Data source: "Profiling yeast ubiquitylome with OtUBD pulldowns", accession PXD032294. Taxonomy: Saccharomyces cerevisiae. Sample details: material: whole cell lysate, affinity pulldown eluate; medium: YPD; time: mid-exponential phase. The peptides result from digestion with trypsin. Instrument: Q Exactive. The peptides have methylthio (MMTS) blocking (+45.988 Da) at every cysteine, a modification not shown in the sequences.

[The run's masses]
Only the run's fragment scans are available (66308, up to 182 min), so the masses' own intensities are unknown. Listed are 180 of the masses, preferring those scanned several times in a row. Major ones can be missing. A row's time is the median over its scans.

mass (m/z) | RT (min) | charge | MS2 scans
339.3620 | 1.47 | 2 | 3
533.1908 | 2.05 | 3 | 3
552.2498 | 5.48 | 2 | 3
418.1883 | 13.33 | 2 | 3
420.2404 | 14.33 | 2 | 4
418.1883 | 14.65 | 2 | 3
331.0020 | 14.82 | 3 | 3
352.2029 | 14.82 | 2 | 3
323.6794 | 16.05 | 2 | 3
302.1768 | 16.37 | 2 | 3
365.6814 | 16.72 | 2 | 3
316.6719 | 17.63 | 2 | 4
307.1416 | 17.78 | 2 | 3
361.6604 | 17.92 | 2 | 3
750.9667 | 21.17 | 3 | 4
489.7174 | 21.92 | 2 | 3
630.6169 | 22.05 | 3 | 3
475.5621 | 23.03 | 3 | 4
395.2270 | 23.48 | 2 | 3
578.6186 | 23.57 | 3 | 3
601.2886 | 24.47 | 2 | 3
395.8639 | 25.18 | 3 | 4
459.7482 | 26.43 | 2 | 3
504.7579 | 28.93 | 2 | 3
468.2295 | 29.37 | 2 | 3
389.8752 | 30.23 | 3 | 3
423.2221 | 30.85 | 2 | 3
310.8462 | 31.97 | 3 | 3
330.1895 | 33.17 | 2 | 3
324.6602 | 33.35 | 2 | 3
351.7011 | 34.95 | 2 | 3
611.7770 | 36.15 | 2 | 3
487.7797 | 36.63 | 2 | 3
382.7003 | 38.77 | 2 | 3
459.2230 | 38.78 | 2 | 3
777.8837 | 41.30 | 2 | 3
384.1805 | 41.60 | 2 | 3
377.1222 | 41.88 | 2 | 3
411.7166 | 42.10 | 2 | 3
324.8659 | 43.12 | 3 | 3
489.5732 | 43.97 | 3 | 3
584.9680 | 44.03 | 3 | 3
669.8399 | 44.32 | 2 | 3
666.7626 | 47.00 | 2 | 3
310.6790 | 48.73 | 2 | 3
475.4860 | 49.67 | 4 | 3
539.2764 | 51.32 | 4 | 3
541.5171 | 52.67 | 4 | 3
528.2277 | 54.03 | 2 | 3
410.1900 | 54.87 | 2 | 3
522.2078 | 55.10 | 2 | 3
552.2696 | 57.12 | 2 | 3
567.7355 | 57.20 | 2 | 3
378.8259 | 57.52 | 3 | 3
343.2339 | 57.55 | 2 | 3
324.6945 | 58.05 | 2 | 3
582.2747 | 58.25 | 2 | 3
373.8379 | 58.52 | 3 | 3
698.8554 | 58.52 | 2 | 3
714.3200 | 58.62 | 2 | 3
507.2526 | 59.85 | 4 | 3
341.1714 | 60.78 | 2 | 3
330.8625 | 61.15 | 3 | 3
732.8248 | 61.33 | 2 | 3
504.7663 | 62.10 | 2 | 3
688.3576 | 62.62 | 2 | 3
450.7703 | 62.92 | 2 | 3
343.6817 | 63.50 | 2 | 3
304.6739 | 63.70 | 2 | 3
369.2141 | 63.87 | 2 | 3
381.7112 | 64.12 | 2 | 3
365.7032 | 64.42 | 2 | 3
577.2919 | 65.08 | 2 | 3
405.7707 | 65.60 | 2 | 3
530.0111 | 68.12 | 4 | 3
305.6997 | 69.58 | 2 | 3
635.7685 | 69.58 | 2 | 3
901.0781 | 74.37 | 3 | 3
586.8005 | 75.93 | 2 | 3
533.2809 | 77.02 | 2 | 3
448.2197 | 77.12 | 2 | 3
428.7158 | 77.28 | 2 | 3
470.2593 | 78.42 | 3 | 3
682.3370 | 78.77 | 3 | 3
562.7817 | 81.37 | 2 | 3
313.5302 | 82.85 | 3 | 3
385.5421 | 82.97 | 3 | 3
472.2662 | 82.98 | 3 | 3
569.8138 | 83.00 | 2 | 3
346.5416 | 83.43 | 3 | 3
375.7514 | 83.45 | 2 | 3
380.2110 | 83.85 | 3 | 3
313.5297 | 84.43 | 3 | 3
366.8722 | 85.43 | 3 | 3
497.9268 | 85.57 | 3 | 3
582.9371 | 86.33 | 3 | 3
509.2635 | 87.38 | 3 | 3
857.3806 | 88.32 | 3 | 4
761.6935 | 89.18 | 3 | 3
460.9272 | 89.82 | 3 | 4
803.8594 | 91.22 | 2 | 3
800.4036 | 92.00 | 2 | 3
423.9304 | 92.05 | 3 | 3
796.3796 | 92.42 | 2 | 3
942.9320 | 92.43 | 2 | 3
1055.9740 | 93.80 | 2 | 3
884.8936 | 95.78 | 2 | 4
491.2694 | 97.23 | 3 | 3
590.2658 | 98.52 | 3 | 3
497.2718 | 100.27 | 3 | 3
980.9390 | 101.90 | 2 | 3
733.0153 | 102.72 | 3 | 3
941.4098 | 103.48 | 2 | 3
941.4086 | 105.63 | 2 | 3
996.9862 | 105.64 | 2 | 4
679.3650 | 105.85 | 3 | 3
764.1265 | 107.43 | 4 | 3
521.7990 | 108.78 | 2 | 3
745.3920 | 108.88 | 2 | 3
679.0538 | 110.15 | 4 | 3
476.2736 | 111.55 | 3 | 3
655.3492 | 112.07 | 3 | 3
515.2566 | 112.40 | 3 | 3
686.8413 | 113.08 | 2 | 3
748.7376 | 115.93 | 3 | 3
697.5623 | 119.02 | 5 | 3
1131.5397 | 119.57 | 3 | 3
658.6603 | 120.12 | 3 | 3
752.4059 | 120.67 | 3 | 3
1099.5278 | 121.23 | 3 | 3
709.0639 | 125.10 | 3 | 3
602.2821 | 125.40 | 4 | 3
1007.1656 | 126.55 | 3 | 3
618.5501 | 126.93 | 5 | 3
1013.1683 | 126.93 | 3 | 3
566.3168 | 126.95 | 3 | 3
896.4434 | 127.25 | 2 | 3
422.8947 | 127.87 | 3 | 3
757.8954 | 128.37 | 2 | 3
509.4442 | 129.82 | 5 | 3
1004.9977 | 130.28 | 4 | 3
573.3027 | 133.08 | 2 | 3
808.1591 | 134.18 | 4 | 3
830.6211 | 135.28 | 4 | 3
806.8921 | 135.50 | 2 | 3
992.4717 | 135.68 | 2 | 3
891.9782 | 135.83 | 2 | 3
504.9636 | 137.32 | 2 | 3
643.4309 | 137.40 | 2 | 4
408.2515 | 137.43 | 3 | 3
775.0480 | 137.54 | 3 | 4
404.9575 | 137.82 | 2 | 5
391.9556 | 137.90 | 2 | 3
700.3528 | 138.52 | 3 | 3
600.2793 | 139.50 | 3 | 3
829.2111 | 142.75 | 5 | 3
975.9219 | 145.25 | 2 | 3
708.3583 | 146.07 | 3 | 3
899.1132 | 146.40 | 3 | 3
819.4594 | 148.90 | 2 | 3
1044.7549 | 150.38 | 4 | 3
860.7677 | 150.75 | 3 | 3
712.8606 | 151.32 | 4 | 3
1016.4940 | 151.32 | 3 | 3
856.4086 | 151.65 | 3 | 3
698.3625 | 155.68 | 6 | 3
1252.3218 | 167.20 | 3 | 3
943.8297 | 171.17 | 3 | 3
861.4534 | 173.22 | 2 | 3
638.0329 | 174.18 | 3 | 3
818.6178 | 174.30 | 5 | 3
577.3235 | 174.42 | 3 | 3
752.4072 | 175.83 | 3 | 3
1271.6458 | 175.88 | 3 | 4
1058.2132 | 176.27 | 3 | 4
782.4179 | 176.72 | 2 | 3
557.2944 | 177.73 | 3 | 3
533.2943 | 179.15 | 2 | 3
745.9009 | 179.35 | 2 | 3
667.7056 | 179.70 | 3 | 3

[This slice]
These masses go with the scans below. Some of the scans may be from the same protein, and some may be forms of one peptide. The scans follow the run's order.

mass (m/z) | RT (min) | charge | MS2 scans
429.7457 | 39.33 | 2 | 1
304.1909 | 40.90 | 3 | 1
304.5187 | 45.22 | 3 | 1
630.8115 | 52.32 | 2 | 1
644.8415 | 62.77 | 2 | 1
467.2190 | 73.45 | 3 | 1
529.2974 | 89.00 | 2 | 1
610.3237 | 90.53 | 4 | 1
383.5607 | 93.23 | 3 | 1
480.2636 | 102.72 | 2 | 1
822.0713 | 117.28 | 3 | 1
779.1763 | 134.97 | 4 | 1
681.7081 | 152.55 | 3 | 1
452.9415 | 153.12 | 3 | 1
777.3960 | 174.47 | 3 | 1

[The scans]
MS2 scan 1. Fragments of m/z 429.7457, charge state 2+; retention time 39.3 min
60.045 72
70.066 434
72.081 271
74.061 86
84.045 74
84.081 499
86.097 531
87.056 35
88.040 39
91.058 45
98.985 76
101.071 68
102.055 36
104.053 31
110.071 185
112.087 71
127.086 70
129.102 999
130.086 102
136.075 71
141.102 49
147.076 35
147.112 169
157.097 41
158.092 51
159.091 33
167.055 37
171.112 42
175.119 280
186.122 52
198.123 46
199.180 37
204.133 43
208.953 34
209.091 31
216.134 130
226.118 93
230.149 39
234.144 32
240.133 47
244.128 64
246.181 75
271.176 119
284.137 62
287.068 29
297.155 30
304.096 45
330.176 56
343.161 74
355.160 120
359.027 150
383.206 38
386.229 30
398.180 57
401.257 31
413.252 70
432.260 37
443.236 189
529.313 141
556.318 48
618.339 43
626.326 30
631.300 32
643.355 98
Peak labels: 147.112 (y1); 246.181 (y2); 432.260 (y3); 529.313 (y4); 643.355 (y5); 386.229 (y6++); 216.134 (b2); 330.176 (b3); 129.102 (y1-H2O); 130.086 (y1-NH3); 626.326 (y5-NH3); 198.123 (b2-H2O); 60.045 (a1); 383.206 (internal-PWV); 398.180 (internal-NPW); 70.066 (imm. P); 72.081 (imm. V); 84.081 (imm. K-NH3); 87.056 (imm. N); 159.091 (imm. W)
Likeliest peptide: SKNPWVK, firm
Protein: Nonsense-mediated mRNA decay protein 5 (NMD5, P46970)

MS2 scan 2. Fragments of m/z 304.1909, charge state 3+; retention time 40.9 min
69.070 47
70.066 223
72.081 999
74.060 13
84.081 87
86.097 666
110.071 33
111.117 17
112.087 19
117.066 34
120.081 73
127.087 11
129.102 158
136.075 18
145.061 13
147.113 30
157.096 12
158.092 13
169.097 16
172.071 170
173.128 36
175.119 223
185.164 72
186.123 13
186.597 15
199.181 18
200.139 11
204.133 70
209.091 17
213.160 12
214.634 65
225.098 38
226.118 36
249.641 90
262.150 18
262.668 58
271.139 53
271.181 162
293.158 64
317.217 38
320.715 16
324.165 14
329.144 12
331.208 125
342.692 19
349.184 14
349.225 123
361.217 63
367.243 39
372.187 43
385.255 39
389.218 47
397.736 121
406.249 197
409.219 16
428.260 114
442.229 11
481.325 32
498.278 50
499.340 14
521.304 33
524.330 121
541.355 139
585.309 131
Peak labels: 175.119 (y1); 541.355 (y4); 271.181 (y4++); 320.715 (y5++); 349.225 (y6++); 406.249 (y7++); 271.139 (b3); 158.092 (y1-NH3); 524.330 (y4-NH3); 262.668 (y4-NH3++); 397.736 (y7-NH3++); 186.123 (a2); 129.102 (internal-GV-CO); 157.096 (internal-GV); 172.071 (internal-NG); 367.243 (internal-PLR); 70.066 (imm. P); 72.081 (imm. V); 86.097 (imm. L/I); 112.087 (imm. R-NH3)
Likeliest peptide: VNGVPLRR, firm
Protein: Large ribosomal subunit protein eL6A (RPL6A, Q02326) (or a close relative)

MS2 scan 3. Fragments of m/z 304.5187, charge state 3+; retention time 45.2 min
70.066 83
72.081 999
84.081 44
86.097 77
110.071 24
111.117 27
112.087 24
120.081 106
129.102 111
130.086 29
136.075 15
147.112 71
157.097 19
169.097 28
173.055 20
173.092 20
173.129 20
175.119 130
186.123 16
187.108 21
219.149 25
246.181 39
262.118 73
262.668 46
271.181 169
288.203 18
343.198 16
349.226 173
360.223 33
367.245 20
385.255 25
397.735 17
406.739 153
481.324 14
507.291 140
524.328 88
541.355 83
Against scan 2, the neutral mass is about 0.98 Da heavier. Recurring here: that scan's y1, y4, y4++ and y6++. Moved by the same mass, divided by the ion's charge: that scan's y7++ to 406.739.
Peak labels: 175.119 (y1); 541.355 (y4); 271.181 (y4++); 349.226 (y6++); 406.739 (y7++); 524.328 (y4-NH3); 262.668 (y4-NH3++); 187.108 (a2); 129.102 (internal-GV-CO); 157.097 (internal-GV); 173.055 (internal-N(+0.98)G); 367.245 (internal-PLR); 70.066 (imm. P); 72.081 (imm. V); 86.097 (imm. L/I); 112.087 (imm. R-NH3)
Likeliest peptide: VN(+0.98)GVPLRR, good
Protein: Large ribosomal subunit protein eL6A (RPL6A, Q02326) (or a close relative)

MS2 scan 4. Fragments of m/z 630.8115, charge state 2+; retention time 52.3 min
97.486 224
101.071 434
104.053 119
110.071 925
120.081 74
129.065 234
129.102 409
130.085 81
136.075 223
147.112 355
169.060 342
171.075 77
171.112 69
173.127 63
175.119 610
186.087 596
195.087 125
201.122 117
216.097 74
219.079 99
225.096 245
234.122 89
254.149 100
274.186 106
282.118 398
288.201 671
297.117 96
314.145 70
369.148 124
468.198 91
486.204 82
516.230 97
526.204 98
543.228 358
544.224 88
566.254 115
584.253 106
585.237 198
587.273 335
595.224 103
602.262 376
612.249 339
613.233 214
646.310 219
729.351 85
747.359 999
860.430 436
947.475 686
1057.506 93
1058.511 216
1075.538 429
Peak labels: 175.119 (y1); 288.201 (y2); 646.310 (y5); 747.359 (y6); 947.475 (y8); 1075.538 (y9); 186.087 (b2); 314.145 (b3); 729.351 (b7); 1058.511 (y9-NH3); 169.060 (b2-NH3); 297.117 (b3-NH3); 173.127 (internal-SI-CO); 201.122 (internal-SI); 216.097 (internal-QS); 101.071 (imm. Q)
Likeliest peptide: GQQSITNEDLR, firm
Protein: F-box protein SKP2 (SKP2, P42843)

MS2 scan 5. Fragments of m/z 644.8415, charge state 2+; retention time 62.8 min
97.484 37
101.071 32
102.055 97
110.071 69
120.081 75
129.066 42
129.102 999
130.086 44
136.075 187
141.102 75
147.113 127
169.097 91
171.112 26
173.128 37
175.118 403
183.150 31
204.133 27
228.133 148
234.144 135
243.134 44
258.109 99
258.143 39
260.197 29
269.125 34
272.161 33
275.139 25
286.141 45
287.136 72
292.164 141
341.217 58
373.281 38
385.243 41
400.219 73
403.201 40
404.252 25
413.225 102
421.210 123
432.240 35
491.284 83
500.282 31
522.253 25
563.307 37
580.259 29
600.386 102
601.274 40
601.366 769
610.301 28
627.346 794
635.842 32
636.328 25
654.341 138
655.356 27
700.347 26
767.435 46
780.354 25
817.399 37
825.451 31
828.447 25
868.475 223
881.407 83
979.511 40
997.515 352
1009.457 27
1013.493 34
Peak labels: 147.113 (y1); 234.144 (y2); 404.252 (y4); 491.284 (y5); 654.341 (y6); 767.435 (y7); 868.475 (y8); 997.515 (y9); 563.307 (y10++); 292.164 (b2); 421.210 (b3); 522.253 (b4); 129.102 (y1-H2O); 130.086 (y1-NH3); 979.511 (y9-H2O); 275.139 (b2-NH3); 403.201 (b3-H2O); 635.842 (p-H2O++); 636.328 (p-NH3++); 258.143 (internal-SGI); 102.055 (imm. E); 136.075 (imm. Y)
Likeliest peptide: YKETLYSGISK, firm
Protein: Elongator complex protein 1 (IKI3, Q06706)

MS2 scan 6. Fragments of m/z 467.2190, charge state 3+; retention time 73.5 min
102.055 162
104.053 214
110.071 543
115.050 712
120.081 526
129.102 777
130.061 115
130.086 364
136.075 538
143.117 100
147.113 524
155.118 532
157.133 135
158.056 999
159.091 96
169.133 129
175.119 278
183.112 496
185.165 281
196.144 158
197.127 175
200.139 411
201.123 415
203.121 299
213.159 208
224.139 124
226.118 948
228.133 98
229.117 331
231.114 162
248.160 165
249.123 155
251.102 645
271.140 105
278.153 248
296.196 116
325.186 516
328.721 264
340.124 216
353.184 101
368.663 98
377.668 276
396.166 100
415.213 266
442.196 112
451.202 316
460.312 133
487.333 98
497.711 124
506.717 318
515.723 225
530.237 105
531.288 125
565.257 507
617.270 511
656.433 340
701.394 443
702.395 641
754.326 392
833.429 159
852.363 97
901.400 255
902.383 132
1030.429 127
Peak labels: no ion series assigned
Likeliest peptide: unassigned

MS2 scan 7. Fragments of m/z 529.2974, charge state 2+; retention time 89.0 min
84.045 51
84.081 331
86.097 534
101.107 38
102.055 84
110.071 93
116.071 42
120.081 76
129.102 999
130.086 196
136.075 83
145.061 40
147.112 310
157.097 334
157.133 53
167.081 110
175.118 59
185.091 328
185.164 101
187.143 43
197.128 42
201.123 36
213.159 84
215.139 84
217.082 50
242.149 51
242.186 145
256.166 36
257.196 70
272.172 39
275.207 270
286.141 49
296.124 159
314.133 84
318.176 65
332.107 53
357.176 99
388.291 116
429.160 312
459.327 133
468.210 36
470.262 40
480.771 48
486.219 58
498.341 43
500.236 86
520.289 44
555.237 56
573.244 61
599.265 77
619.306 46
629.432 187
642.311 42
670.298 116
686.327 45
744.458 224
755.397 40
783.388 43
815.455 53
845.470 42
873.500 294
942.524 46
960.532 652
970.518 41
Peak labels: 147.112 (y1); 275.207 (y2); 388.291 (y3); 459.327 (y4); 629.432 (y6); 744.458 (y7); 873.500 (y8); 960.532 (y9); 480.771 (y9++); 185.091 (b2); 314.133 (b3); 429.160 (b4); 599.265 (b6); 670.298 (b7); 783.388 (b8); 129.102 (y1-H2O); 130.086 (y1-NH3); 257.196 (y2-H2O); 942.524 (y9-H2O); 167.081 (b2-H2O); 296.124 (b3-H2O); 157.097 (a2); 286.141 (a3); 642.311 (a7); 520.289 (p-H2O++); 217.082 (internal-SE); 242.149 (internal-VAA); 242.186 (internal-LK); 256.166 (internal-AAL); 332.107 (internal-SED); 357.176 (internal-DVAA); 84.045 (imm. E-H2O); 84.081 (imm. K-NH3); 86.097 (imm. L/I); 101.107 (imm. K); 102.055 (imm. E)
Likeliest peptide: PSEDVAALKK, firm
Protein: Large ribosomal subunit protein eL6A (RPL6A, Q02326)

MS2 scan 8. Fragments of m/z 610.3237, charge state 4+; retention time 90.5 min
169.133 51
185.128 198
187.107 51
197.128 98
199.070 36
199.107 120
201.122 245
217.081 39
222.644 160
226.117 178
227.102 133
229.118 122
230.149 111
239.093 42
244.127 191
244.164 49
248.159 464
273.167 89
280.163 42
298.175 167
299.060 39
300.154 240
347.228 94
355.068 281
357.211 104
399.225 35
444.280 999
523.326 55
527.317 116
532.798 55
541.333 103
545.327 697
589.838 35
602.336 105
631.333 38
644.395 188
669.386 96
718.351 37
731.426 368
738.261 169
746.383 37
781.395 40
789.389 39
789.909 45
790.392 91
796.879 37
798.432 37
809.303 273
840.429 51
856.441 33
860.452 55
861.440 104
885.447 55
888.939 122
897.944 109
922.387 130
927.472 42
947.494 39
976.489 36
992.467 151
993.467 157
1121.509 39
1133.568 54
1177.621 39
Peak labels: 248.159 (y2); 347.228 (y3); 444.280 (y4); 222.644 (y4++); 545.327 (y5); 273.167 (y5++); 644.395 (y6); 731.426 (y7); 947.494 (y9); 1133.568 (y11); 631.333 (y12++); 885.447 (y16++); 185.128 (b2); 300.154 (b3); 541.333 (b5); 669.386 (b6); 798.432 (b7); 927.472 (b8); 1177.621 (b10); 789.909 (b14++); 897.944 (b16++); 230.149 (y2-H2O); 527.317 (y5-H2O); 357.211 (y7-H2O++); 523.326 (b5-H2O); 888.939 (b16-H2O++); 169.133 (internal-PV-CO); 187.107 (internal-SV); 197.128 (internal-PV); 199.070 (internal-SE-H2O); 199.107 (internal-TP); 201.122 (internal-VT); 217.081 (internal-SE); 229.118 (internal-ID); 244.127 (internal-DK); 280.163 (internal-VTP-H2O); 298.175 (internal-VTP); 399.225 (internal-TPVT)
Likeliest peptide: AIDKLQEELHKDASESVTPVTK, firm
Protein: Phosphatidate cytidylyltransferase (CDS1, P38221)

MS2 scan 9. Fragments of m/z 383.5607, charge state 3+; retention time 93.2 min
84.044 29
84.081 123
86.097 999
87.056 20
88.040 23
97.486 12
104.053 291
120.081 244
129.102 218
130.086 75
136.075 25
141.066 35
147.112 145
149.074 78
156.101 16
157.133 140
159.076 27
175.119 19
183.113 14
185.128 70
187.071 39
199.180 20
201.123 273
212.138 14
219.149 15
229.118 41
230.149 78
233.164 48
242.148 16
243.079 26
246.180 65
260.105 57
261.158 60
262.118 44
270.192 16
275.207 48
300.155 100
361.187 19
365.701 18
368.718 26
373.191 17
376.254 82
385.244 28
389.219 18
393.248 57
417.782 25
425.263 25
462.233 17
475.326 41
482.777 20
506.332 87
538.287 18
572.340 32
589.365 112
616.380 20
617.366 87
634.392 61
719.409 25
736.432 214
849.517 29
Peak labels: 147.112 (y1); 275.207 (y2); 376.254 (y3); 475.326 (y4); 589.365 (y5); 736.432 (y6); 368.718 (y6++); 849.517 (y7); 425.263 (y7++); 482.777 (y8++); 185.128 (b2); 300.155 (b3); 129.102 (y1-H2O); 130.086 (y1-NH3); 572.340 (y5-NH3); 719.409 (y6-NH3); 157.133 (a2); 159.076 (internal-AD-CO); 183.113 (internal-VT-H2O); 187.071 (internal-AD); 201.123 (internal-VT); 212.138 (internal-TK-H2O); 229.118 (internal-DI); 230.149 (internal-TK); 233.164 (internal-IF-CO); 261.158 (internal-IF); 262.118 (internal-FN); 361.187 (internal-FNV); 462.233 (internal-FNVT); 84.081 (imm. K-NH3); 86.097 (imm. L/I); 87.056 (imm. N); 88.040 (imm. D); 120.081 (imm. F)
Likeliest peptide: LADIFNVTKK, firm
Protein: Phosphatidate cytidylyltransferase (CDS1, P38221)

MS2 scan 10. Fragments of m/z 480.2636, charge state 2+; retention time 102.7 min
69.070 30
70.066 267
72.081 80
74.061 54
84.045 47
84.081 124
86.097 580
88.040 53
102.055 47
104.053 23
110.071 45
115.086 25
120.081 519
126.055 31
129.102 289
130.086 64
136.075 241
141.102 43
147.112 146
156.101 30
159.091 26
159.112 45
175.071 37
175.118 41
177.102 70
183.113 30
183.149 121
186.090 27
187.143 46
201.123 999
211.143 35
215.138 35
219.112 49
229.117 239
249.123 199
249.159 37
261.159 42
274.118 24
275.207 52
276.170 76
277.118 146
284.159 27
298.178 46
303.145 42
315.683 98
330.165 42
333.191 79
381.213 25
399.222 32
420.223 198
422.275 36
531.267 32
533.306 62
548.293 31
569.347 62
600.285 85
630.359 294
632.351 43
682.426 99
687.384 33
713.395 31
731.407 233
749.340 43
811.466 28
Peak labels: 147.112 (y1); 333.191 (y2); 420.223 (y3); 533.306 (y4); 630.359 (y5); 315.683 (y5++); 731.407 (y6); 229.117 (b2); 330.165 (b3); 129.102 (y1-H2O); 130.086 (y1-NH3); 713.395 (y6-H2O); 88.040 (a1); 201.123 (a2); 183.149 (internal-PI-CO); 187.143 (internal-IT-CO); 211.143 (internal-PI); 215.138 (internal-IT); 274.118 (internal-SW); 298.178 (internal-PIS); 399.222 (internal-TPIS); 70.066 (imm. P); 74.061 (imm. T); 84.081 (imm. K-NH3); 86.097 (imm. L/I); 159.091 (imm. W)
Likeliest peptide: DITPISWK, firm
Protein: Nonsense-mediated mRNA decay protein 5 (NMD5, P46970)

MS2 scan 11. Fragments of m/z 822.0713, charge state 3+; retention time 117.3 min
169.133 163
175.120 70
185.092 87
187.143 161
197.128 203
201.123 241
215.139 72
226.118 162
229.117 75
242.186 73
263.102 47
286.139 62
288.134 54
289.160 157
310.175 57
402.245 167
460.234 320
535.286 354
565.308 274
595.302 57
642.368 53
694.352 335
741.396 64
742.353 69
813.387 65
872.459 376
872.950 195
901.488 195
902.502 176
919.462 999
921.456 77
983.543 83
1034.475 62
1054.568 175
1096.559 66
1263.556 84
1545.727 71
Peak labels: 175.120 (y1); 289.160 (y2); 402.245 (y3); 565.308 (y4); 694.352 (y5); 919.462 (y7); 460.234 (y7++); 1034.475 (y8); 1263.556 (y10); 242.186 (b2); 983.543 (b9); 1054.568 (b10); 1545.727 (b14); 813.387 (b15-NH3++); 187.143 (internal-TL-CO); 197.128 (internal-TL-H2O); 215.139 (internal-TL); 226.118 (internal-PQ); 263.102 (internal-FD)
Likeliest peptide: LKPTAETLEAFDNDPQEYINR, firm
Protein: Nonsense-mediated mRNA decay protein 5 (NMD5, P46970)

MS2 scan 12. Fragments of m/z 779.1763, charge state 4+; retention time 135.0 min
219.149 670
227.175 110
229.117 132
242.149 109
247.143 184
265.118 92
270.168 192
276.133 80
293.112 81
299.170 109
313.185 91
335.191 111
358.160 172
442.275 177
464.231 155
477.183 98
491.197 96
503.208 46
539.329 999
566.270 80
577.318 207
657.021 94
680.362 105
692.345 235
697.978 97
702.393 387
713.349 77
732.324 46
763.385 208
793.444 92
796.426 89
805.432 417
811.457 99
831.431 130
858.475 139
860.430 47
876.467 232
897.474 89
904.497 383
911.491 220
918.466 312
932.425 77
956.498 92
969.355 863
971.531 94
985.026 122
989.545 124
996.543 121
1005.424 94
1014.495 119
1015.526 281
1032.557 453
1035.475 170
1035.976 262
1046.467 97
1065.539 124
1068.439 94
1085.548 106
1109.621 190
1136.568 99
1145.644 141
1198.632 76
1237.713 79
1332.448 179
Peak labels: 335.191 (y3); 464.231 (y4); 577.318 (y5); 692.345 (y6); 805.432 (y7); 904.497 (y8); 1032.557 (y9); 1145.644 (y10); 299.170 (b3); 796.426 (b8); 897.474 (b9); 996.543 (b10); 1109.621 (b11); 1237.713 (b12); 911.491 (b18++); 985.026 (b19++); 657.021 (b19+++); 1015.526 (y9-NH3); 358.160 (internal-DIE)
Likeliest peptide: GLQKPNSATVLKPASQSNFIQVLDIETSK, firm
Protein: Protein KTI12 (KTI12, P34253)

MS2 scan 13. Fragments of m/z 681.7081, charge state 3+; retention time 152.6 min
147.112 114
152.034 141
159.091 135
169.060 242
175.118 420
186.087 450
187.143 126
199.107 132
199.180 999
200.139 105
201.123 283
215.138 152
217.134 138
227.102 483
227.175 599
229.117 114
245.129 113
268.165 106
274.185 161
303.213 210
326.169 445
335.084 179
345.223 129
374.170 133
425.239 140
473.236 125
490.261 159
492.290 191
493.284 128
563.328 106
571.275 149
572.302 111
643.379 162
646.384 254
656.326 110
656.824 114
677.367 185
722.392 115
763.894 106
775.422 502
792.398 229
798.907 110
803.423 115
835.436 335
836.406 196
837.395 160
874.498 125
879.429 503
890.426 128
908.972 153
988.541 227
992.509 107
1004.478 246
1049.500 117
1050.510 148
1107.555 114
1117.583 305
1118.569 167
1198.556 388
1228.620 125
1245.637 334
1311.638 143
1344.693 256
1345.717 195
Peak labels: 175.118 (y1); 303.213 (y2); 646.384 (y5); 775.422 (y6); 874.498 (y7); 988.541 (y8); 1117.583 (y9); 1245.637 (y10); 1344.693 (y11); 722.392 (y12++); 835.436 (y14++); 908.972 (y15++); 227.175 (b2); 1228.620 (y10-NH3); 199.180 (a2); 326.169 (internal-PEV); 374.170 (internal-FPE); 425.239 (internal-PEVV); 473.236 (internal-FPEV)
Likeliest peptide: LIFPEVVQENVETLEKR, firm
Protein: Ubiquitin-conjugating enzyme E2 6 (UBC6, P33296)

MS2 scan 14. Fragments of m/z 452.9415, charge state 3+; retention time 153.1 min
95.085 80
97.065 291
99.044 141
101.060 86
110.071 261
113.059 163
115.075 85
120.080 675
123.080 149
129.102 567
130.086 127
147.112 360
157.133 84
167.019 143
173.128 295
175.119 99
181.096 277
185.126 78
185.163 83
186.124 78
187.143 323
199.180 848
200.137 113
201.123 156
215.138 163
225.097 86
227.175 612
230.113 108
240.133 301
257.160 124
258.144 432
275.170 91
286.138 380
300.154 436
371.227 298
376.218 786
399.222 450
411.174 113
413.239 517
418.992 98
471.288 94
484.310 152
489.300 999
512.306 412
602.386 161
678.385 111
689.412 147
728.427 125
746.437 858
Peak labels: 147.112 (y1); 275.170 (y2); 376.218 (y3); 489.300 (y4); 602.386 (y5); 689.412 (y6); 746.437 (y7); 227.175 (b2); 413.239 (b4); 512.306 (b5); 129.102 (y1-H2O); 130.086 (y1-NH3); 257.160 (y2-H2O); 258.144 (y2-NH3); 471.288 (y4-H2O); 728.427 (y7-H2O); 199.180 (a2); 484.310 (a5); 157.133 (internal-LA-CO); 173.128 (internal-SI-CO); 185.126 (internal-LA); 187.143 (internal-LT-CO); 201.123 (internal-SI); 215.138 (internal-LT); 230.113 (internal-TQ); 286.138 (internal-ADV); 300.154 (internal-LAD); 371.227 (internal-GSIL); 399.222 (internal-LADV)
Likeliest peptide: LLADVVGSILTQK, firm
Protein: Nonsense-mediated mRNA decay protein 5 (NMD5, P46970)

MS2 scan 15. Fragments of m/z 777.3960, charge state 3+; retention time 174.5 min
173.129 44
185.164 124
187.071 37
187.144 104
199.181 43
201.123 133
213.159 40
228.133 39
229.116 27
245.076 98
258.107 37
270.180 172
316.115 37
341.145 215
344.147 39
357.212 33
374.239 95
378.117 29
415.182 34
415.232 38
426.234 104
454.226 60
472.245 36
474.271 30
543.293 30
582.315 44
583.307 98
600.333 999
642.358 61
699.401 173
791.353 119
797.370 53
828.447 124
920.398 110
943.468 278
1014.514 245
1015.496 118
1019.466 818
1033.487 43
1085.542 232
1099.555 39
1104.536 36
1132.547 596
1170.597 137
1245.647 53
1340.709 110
Peak labels: 374.239 (y3); 600.333 (y5); 699.401 (y6); 828.447 (y7); 943.468 (y8); 1014.514 (y9); 1085.542 (y10); 642.358 (b7); 791.353 (b8); 1019.466 (b10); 1132.547 (b11); 1245.647 (b12); 357.212 (y3-NH3); 582.315 (y5-H2O); 583.307 (y5-NH3); 187.071 (internal-AD); 201.123 (internal-LD-CO); 228.133 (internal-NI); 229.116 (internal-LD); 245.076 (internal-DE); 258.107 (internal-AAD); 316.115 (internal-ADE); 341.145 (internal-PEN); 344.147 (internal-DEV); 378.117 (internal-CLD); 415.182 (internal-ADEV); 415.232 (internal-PGFL); 454.226 (internal-PENI); 543.293 (internal-PGFLGA)
Likeliest peptide: VPGFLGACLDIIAADEVPENIK, firm
Protein: Nonsense-mediated mRNA decay protein 5 (NMD5, P46970)

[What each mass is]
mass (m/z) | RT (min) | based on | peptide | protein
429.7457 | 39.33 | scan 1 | SKNPWVK | NMD5
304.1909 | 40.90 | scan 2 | VNGVPLRR | RPL6A (or a close relative)
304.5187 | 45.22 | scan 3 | VN(+0.98)GVPLRR | RPL6A (or a close relative)
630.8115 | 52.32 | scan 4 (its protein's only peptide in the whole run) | GQQSITNEDLR | SKP2 (rests on one peptide)
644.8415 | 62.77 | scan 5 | YKETLYSGISK | IKI3
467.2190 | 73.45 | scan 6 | unknown | -
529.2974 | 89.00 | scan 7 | PSEDVAALKK | RPL6A
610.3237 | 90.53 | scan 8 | AIDKLQEELHKDASESVTPVTK | CDS1
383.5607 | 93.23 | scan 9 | LADIFNVTKK | CDS1
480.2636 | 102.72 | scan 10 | DITPISWK | NMD5
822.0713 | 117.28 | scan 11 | LKPTAETLEAFDNDPQEYINR | NMD5
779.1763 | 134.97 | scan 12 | GLQKPNSATVLKPASQSNFIQVLDIETSK | KTI12
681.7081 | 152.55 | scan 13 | LIFPEVVQENVETLEKR | UBC6
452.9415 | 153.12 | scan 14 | LLADVVGSILTQK | NMD5
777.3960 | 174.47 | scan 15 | VPGFLGACLDIIAADEVPENIK | NMD5

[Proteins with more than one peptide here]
- Scans 1, 10, 11, 14 and 15: 5 peptides of Nonsense-mediated mRNA decay protein 5 (NMD5, P46970). These scans cover residues 34-55, 266-272, 373-393, 707-714 and 806-818 of its 1048 residues.
- Scans 2, 3 and 7: 2 peptides of Large ribosomal subunit protein eL6A (RPL6A, Q02326). These scans cover residues 11-20 and 71-78 of its 176 residues. 1 of the peptides could also come from a close relative.
- Scans 8 and 9: 2 peptides of Phosphatidate cytidylyltransferase (CDS1, P38221). These scans cover residues 27-48 and 442-451 of its 457 residues.